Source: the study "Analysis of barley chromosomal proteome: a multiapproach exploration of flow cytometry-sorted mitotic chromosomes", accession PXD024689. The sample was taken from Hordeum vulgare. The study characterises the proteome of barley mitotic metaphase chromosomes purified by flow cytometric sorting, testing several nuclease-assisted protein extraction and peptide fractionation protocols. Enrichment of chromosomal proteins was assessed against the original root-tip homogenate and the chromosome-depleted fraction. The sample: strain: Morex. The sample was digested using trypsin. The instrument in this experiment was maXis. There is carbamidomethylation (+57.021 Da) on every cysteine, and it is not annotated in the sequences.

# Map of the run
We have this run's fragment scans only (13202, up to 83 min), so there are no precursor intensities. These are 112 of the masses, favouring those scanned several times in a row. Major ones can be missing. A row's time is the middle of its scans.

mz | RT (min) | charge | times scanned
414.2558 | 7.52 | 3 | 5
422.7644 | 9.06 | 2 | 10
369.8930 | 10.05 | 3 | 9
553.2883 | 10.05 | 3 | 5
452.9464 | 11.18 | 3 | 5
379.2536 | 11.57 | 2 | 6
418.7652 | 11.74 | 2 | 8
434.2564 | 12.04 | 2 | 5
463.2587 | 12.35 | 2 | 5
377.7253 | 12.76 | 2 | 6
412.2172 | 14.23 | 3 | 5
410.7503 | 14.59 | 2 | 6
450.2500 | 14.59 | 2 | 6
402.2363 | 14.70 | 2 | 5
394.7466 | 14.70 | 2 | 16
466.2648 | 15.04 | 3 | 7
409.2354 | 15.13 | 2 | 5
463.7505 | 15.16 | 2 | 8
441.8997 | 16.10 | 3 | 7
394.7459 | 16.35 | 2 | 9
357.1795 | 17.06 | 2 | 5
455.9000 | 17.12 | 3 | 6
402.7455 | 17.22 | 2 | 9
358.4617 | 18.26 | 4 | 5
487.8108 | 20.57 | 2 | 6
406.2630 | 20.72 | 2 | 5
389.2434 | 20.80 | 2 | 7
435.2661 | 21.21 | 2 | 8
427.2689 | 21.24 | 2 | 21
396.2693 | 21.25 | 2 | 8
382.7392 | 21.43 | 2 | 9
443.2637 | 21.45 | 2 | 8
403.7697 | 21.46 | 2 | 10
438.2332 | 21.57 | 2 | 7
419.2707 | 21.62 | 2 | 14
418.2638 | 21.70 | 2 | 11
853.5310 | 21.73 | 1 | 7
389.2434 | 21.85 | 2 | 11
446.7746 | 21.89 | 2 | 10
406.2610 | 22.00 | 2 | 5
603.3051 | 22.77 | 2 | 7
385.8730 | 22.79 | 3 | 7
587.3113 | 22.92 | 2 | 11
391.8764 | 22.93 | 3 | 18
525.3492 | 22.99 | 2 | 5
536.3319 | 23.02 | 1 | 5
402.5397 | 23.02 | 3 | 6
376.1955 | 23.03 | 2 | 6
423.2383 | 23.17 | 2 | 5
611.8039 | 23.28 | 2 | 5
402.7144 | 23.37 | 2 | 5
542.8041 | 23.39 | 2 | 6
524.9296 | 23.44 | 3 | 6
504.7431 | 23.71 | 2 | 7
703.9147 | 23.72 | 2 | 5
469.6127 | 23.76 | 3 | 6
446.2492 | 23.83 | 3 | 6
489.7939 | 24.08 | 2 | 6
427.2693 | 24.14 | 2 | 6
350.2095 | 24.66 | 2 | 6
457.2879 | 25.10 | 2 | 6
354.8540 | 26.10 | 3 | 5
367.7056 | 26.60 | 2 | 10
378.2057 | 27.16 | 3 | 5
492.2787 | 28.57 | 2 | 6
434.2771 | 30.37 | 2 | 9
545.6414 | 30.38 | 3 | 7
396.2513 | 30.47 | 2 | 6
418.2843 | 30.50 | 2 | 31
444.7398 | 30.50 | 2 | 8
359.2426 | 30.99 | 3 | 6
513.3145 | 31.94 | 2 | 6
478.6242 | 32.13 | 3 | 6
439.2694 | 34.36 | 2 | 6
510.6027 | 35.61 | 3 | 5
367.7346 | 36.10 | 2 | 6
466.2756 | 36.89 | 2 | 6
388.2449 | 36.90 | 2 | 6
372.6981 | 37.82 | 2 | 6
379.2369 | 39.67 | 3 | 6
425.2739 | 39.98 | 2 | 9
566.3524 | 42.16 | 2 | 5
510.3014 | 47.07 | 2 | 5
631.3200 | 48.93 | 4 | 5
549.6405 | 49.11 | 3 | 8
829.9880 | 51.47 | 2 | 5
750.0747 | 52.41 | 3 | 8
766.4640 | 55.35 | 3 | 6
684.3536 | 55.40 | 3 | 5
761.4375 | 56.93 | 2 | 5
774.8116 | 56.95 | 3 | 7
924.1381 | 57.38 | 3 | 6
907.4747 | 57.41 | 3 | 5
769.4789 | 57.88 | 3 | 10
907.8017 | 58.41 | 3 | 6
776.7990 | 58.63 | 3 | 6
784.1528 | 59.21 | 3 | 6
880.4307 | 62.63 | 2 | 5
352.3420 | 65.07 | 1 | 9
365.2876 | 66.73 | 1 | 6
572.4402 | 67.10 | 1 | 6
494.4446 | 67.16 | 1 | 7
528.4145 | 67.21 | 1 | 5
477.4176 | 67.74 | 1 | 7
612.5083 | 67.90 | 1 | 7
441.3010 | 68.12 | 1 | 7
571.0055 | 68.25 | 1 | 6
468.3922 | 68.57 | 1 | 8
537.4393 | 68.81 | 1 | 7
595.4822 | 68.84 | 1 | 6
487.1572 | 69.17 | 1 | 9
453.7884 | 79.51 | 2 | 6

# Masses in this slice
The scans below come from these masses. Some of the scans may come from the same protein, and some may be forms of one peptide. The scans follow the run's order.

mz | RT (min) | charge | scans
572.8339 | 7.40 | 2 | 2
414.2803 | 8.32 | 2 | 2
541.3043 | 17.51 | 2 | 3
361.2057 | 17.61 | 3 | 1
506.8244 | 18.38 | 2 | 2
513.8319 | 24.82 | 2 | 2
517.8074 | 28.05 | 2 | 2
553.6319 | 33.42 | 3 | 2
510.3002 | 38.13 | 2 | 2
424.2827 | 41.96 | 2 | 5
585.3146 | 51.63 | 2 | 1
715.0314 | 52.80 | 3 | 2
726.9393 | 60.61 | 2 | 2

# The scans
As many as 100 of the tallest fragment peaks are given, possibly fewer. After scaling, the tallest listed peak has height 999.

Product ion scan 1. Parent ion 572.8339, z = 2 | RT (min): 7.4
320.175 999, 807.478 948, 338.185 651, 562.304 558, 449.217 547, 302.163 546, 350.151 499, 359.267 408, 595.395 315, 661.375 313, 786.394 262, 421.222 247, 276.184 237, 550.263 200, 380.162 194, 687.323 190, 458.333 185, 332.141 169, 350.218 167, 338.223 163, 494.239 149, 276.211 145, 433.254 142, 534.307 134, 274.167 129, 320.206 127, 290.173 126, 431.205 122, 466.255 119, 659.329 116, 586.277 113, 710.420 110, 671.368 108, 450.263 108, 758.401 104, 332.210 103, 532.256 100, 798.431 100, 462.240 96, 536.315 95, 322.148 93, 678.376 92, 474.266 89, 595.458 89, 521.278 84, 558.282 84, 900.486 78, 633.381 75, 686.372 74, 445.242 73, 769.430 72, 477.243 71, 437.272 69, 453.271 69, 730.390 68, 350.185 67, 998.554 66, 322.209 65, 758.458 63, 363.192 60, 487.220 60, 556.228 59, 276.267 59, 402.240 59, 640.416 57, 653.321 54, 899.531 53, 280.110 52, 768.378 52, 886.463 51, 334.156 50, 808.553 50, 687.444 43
Assignments: 320.175 b3-H2O, 338.185 b3, 350.218 internal HVL, 359.267 y3, 449.217 internal PDHV, 458.333 y4, 532.256 b5-H2O, 550.263 b5, 562.304 internal PDHVL, 595.395 y5, 659.329 a6, 687.323 b6, 710.420 y6, 758.401 a7, 768.378 b7-H2O, 786.394 b7, 807.478 y7, 998.554 b9
Assignment: LSHPDHVLVK
Estimated probability: 0.99

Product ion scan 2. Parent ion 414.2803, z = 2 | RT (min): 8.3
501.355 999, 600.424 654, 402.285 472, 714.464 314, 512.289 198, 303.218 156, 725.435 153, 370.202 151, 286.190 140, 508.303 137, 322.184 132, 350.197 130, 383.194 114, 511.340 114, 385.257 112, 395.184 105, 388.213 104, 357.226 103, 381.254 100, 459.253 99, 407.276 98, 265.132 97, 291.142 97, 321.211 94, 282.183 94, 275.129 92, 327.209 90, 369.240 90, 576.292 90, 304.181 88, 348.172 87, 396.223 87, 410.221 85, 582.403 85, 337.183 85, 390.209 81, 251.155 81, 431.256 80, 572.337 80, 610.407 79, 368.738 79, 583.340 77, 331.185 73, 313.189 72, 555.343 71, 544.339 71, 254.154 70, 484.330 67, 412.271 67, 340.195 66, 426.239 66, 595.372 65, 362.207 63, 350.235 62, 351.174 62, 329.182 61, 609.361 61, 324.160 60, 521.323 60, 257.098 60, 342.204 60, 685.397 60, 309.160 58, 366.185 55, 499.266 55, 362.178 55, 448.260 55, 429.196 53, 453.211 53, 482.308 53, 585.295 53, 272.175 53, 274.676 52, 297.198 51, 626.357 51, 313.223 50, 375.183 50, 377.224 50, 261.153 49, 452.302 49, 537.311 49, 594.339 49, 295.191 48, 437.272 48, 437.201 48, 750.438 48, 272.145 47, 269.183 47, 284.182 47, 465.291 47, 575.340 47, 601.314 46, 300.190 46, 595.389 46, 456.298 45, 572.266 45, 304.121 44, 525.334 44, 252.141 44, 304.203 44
Assignments: 286.190 y2-NH3, 303.218 y2, 313.189 internal NVV, 327.209 b3, 385.257 y3-NH3, 402.285 y3, 484.330 y4-NH3, 501.355 y4, 525.334 b5, 600.424 y5, 714.464 y6
Assignment: LNVVVKR
Estimated probability: 0.98

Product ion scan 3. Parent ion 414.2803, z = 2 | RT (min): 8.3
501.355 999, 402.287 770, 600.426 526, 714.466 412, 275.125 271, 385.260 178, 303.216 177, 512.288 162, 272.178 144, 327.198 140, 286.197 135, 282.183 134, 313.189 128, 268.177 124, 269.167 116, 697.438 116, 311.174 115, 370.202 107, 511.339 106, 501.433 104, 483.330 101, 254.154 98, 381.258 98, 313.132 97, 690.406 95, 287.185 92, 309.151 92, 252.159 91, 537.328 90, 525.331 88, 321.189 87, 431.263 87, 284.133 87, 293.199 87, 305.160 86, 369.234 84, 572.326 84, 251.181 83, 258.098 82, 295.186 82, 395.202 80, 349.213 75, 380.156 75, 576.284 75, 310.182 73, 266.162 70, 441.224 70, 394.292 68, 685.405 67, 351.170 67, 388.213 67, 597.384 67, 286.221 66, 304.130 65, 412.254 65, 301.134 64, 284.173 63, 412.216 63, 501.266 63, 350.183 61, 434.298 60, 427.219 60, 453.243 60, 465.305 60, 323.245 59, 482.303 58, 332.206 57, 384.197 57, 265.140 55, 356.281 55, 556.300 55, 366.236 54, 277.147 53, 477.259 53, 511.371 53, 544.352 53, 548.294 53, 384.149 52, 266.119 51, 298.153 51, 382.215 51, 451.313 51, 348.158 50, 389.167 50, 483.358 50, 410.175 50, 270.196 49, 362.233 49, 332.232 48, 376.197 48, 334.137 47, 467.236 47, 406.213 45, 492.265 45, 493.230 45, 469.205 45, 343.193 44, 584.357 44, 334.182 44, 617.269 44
The same precursor as scan 2 and at about the same time. Shared peaks include that scan's y2, y3, y4, y5 and y6.
Assignments: 251.181 y4++, 303.216 y2, 310.182 b3-NH3, 313.189 internal NVV, 327.198 b3, 385.260 y3-NH3, 402.287 y3, 501.355 y4, 600.426 y5, 697.438 y6-NH3, 714.466 y6
Assignment: LNVVVKR
Estimated probability: 0.95

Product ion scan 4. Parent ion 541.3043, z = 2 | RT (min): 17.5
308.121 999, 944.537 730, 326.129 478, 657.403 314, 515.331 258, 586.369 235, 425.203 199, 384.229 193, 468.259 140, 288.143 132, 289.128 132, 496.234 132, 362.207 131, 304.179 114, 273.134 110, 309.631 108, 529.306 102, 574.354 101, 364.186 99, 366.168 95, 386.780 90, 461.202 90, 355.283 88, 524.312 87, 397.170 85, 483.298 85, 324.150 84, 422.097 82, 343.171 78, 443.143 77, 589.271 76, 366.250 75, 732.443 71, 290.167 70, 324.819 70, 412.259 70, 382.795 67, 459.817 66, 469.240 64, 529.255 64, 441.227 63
Assignments: 308.121 b3-H2O, 326.129 b3, 496.234 b5, 515.331 y5, 586.369 y6, 657.403 y7, 944.537 y10
Assignment: HGMVAAGALVR
Estimated probability: 0.99

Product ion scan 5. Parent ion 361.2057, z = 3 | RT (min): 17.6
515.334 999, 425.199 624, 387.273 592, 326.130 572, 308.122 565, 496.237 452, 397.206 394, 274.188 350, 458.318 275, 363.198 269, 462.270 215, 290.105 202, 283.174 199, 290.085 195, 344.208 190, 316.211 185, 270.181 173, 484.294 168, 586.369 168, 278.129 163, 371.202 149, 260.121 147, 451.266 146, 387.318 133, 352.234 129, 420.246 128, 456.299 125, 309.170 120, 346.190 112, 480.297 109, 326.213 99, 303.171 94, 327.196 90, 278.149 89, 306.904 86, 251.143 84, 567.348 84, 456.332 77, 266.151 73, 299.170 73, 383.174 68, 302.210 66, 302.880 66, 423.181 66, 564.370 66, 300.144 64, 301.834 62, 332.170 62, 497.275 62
Same neutral mass as scan 4, at another charge and at about the same time. The peaks in common include that scan's b3, b5, y5 and y6.
Assignments: 274.188 y2, 299.170 internal VAAG, 308.122 b3-H2O, 326.130 b3, 387.273 y3, 397.206 a4, 425.199 b4, 496.237 b5, 515.334 y5, 586.369 y6
Assignment: HGMVAAGALVR
Estimated probability: 0.99

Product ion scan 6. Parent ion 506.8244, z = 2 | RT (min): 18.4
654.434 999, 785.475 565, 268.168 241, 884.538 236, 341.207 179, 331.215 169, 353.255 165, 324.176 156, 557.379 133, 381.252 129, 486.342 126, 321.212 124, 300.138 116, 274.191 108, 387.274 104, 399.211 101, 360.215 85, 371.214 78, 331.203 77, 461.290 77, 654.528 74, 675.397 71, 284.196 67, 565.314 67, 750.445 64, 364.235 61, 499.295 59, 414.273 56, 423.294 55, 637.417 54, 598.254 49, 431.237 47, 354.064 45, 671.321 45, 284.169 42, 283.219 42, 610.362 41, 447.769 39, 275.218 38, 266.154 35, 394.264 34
Assignments: 268.168 internal PAV, 274.191 y2, 300.138 internal MPA, 331.215 a3, 341.207 b3-H2O, 381.252 internal PAVI, 387.274 y3, 399.211 internal VMPA, 486.342 y4, 557.379 y5, 654.434 y6, 785.475 y7, 884.538 y8
Assignment: KVMPAVIVR
Estimated probability: 0.99

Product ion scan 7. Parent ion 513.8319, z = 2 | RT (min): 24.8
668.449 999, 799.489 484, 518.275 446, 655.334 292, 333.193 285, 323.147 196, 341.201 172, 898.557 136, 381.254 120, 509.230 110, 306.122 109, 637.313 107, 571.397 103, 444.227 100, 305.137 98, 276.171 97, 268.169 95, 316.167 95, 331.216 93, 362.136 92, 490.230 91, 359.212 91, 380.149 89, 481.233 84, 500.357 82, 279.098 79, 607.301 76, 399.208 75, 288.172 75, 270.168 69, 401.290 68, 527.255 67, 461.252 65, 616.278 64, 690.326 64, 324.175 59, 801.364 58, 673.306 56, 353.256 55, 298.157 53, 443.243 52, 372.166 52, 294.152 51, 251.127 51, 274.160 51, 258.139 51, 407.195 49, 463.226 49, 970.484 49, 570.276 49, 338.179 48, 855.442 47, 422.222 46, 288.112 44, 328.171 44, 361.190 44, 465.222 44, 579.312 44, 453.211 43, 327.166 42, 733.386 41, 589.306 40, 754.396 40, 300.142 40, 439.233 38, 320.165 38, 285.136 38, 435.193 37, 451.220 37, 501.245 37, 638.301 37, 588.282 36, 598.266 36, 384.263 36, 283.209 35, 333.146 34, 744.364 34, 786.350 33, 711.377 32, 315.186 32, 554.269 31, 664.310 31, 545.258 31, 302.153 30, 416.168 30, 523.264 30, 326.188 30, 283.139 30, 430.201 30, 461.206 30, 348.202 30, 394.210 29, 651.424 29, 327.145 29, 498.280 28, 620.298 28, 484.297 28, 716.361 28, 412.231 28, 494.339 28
Assignments: 268.169 internal PAV, 328.171 internal VMP, 331.216 a3, 341.201 b3-H2O, 359.212 b3, 384.263 y3-NH3, 399.208 internal VMPA, 401.290 y3, 439.233 b4-NH3, 494.339 internal PAVII, 500.357 y4, 571.397 y5, 651.424 y6-NH3, 668.449 y6, 799.489 y7, 898.557 y8
Assignment: KVMPAVIIR
Estimated probability: 0.99

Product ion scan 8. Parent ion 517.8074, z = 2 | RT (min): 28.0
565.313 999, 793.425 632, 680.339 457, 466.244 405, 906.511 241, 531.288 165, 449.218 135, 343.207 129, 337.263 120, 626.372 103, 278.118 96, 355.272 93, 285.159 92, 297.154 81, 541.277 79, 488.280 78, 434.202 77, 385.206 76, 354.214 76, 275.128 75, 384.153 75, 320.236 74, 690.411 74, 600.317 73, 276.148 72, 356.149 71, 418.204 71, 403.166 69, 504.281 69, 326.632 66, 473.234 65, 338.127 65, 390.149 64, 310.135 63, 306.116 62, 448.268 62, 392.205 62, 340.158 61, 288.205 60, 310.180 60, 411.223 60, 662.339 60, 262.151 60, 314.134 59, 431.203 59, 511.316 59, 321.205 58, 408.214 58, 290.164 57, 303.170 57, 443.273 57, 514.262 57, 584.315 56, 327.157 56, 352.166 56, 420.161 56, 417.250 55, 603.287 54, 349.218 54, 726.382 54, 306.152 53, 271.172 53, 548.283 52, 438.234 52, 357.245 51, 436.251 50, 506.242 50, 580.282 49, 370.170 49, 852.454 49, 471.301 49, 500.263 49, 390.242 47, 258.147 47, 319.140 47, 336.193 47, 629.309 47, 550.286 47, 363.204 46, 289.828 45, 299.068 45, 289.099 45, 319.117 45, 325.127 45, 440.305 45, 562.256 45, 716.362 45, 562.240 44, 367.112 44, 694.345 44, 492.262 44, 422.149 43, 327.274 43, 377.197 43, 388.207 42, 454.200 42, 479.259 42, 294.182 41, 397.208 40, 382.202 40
Assignments: 262.151 y2, 327.274 a3, 337.263 b3-H2O, 355.272 b3, 388.207 y7-H2O++, 449.218 y4-NH3, 466.244 y4, 548.283 y5-NH3, 565.313 y5, 680.339 y6, 793.425 y7, 906.511 y8
Assignment: KLIDVGFSR
Estimated probability: 0.99

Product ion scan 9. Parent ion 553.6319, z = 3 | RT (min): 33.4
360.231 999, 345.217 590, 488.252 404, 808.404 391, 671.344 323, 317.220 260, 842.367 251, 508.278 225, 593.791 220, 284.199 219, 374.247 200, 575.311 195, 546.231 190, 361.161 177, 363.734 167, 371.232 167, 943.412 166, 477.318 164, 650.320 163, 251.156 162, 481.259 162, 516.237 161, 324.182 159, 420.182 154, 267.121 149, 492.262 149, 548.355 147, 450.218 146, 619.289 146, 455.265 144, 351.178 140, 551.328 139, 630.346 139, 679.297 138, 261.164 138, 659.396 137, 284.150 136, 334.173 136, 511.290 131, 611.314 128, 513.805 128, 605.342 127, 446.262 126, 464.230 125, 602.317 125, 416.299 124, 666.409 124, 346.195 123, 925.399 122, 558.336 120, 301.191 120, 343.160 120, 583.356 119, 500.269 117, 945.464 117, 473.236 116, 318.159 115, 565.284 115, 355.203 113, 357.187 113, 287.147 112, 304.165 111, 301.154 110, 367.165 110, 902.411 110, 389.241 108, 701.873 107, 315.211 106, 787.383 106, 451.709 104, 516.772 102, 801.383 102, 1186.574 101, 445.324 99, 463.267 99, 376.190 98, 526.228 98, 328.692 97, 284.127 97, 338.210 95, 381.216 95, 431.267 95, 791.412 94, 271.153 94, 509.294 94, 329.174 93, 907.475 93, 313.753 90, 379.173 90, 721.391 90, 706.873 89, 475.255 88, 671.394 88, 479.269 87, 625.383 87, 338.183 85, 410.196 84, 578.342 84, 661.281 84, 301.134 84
Assignments: 284.199 internal LLG, 345.217 y3, 360.231 b3, 374.247 internal FLL, 379.173 internal GPSH, 431.267 internal FLLG, 464.230 y7-H2O++, 473.236 y7++, 508.278 y4, 565.284 y9++, 593.791 y10++, 671.344 y5, 706.873 y12++, 808.404 y6, 945.464 y7, 1186.574 y10
Assignment: VFLLGPSHHYYTPK
Estimated probability: 0.99

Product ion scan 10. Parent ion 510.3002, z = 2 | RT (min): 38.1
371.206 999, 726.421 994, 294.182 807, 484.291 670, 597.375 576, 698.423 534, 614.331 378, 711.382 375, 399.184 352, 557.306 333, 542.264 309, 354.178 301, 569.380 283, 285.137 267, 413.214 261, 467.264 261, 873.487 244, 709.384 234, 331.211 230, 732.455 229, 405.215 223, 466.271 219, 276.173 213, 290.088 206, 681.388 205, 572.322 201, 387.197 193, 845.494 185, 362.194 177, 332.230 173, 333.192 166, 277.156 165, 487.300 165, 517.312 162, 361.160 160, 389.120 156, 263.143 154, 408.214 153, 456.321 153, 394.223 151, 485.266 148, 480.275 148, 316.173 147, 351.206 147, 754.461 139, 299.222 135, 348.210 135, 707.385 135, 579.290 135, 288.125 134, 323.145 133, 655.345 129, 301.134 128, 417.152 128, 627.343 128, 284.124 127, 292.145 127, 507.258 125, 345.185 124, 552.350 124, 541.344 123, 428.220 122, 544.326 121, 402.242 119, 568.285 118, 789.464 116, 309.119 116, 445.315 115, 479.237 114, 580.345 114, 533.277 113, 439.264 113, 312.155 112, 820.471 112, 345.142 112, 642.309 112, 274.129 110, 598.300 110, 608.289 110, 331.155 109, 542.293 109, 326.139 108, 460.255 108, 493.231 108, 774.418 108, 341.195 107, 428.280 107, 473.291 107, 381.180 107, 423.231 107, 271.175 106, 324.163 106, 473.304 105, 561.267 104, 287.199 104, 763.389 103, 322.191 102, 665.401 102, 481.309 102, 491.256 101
Assignments: 276.173 y2-H2O, 277.156 y2-NH3, 294.182 y2, 354.178 b3-NH3, 371.206 b3, 405.215 y3-H2O, 467.264 b4-NH3, 484.291 b4, 569.380 a5, 580.345 b5-NH3, 597.375 b5, 698.423 a6, 726.421 b6, 845.494 a7, 873.487 b7
Assignment: RVDLLEFK
Estimated probability: 0.80
Other possibilities: none of these, 0.20

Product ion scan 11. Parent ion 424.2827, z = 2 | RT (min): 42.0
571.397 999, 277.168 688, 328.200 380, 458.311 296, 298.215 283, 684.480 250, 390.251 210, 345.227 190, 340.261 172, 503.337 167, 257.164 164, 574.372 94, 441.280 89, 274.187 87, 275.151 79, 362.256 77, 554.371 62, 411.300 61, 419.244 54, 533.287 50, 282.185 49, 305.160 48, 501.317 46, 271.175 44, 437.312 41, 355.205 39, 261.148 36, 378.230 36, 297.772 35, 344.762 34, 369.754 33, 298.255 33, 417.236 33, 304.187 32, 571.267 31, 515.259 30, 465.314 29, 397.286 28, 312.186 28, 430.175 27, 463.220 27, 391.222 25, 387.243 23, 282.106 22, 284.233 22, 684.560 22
Assignments: -
Assignment: unassigned

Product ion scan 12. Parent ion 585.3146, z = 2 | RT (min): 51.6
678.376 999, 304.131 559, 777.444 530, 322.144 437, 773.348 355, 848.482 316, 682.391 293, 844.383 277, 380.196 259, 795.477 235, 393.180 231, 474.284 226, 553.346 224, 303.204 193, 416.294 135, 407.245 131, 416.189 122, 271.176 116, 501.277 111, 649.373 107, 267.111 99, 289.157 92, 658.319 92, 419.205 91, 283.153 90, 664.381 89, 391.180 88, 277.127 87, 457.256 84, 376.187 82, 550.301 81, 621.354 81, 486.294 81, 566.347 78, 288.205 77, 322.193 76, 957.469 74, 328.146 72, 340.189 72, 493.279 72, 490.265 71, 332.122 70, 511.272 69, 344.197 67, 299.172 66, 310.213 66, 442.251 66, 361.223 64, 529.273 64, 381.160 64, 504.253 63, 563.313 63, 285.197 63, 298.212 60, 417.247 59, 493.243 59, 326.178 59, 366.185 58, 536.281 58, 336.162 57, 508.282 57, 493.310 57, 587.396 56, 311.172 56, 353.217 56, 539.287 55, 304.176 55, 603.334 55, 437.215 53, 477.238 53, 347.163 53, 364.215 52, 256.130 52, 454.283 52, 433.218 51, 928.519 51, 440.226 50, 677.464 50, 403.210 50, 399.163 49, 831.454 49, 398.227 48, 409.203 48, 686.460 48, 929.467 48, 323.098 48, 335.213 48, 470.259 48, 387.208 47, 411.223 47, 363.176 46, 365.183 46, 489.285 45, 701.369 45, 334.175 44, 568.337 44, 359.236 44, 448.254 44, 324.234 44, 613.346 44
Assignments: 271.176 y2-NH3, 288.205 y2, 304.131 b3-H2O, 322.144 b3, 334.175 internal YAV, 365.183 a4, 391.180 internal GFW, 393.180 b4, 457.256 y3-NH3, 474.284 y3, 621.354 y4, 678.376 y5, 777.444 y6, 831.454 y7-NH3, 848.482 y7
Assignment: ASYAVGFWIR
Estimated probability: 0.99

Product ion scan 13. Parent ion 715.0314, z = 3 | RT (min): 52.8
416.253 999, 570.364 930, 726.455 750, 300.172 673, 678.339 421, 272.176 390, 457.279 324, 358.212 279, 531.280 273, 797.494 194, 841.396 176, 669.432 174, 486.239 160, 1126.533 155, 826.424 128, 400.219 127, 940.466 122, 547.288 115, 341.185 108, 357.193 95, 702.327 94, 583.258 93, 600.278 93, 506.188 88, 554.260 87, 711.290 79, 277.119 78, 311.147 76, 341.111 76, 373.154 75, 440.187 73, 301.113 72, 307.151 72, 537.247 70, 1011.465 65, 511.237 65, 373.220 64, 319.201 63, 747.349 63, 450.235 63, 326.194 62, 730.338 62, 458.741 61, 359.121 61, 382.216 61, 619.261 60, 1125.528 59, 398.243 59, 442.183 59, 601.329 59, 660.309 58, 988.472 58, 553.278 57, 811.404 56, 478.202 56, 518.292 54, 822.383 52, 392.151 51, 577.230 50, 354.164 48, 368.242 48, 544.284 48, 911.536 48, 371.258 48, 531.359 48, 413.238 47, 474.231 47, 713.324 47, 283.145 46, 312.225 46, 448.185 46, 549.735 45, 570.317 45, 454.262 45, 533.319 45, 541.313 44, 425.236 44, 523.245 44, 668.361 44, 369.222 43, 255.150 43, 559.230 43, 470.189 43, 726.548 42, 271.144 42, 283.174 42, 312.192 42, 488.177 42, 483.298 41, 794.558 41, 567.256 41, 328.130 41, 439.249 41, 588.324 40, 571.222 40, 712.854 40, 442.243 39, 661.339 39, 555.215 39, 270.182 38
Assignments: 270.182 internal GVI, 283.145 b3-H2O, 341.111 internal EDN-H2O, 341.185 y3-NH3, 358.212 y3, 359.121 internal EDN, 382.216 b4-H2O, 400.219 b4, 440.187 internal YFE, 442.183 internal FMY, 457.279 y4, 506.188 internal FEDN, 547.288 b5, 555.215 internal YFED, 570.364 y5, 571.222 internal MYFE, 669.432 y6, 678.339 b6, 726.455 y7, 797.494 y8, 841.396 b7, 911.536 y9, 988.472 b8
Assignment: KDGVFMYFEDNAGVIVNPK
Estimated probability: 0.99

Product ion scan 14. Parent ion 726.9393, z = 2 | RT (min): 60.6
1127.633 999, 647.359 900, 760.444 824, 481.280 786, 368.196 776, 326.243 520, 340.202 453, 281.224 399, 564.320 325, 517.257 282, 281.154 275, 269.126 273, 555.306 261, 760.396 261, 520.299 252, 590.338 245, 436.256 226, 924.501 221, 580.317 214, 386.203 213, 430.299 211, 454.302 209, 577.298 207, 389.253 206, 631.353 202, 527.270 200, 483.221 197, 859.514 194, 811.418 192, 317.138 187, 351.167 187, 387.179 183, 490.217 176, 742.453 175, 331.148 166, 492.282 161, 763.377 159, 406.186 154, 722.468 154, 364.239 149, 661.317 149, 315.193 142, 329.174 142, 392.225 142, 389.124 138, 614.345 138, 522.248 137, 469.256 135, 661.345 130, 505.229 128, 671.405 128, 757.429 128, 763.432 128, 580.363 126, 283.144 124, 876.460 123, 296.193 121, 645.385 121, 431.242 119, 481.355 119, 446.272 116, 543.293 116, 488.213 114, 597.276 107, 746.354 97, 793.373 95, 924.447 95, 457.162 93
Assignments: 269.126 internal PGN, 326.243 b3, 331.148 internal IGC, 368.196 internal VPGN, 481.280 internal PGNVI, 564.320 y11++, 590.338 y5, 647.359 y6, 760.444 y7, 859.514 y8, 1127.633 y11
Assignment: LLVPGNVIGCLIGK
Estimated probability: 0.90

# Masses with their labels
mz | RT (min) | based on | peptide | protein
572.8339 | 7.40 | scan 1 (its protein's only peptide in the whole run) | LSHPDHVLVK | Coatomer subunit epsilon (F2E4V3) (rests on one peptide)
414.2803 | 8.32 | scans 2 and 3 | LNVVVKR | Coatomer subunit delta (M0XYS5)
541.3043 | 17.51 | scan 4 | HGMVAAGALVR | Gamma carbonic anhydrase (A0A287VNY5)
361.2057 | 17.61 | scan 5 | HGMVAAGALVR | Gamma carbonic anhydrase (A0A287VNY5)
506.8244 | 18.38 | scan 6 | KVMPAVIVR | a variant or close relative of Predicted protein (F2ECY1)
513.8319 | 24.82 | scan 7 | KVMPAVIIR | Predicted protein (F2ECY1)
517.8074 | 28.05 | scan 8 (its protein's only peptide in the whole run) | KLIDVGFSR | Glycylpeptide N-tetradecanoyltransferase (F2EDJ5) (rests on one peptide)
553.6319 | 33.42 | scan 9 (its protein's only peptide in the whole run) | VFLLGPSHHYYTPK | Predicted protein (F2DAJ1) (rests on one peptide)
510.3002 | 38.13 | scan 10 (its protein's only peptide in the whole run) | RVDLLEFK (uncertain) | Ureidoglycolate hydrolase (A0A8I7B897), if the peptide is right (rests on one peptide)
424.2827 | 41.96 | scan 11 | not assigned | -
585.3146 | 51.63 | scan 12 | ASYAVGFWIR | Gamma carbonic anhydrase (A0A287VNY5)
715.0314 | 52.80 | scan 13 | KDGVFMYFEDNAGVIVNPK | Predicted protein (F2ECY1)
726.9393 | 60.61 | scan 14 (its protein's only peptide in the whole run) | LLVPGNVIGCLIGK | K Homology domain-containing protein (A0A8I6Y899) (rests on one peptide)

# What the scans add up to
- Scans 4, 5 and 12: 2 peptides of Gamma carbonic anhydrase (LOC123407841, A0A287VNY5). These scans cover residues 4-13 and 157-167 of its 263 residues.
- Scans 6, 7 and 13: 3 peptides of Predicted protein (F2ECY1) or of its close relatives.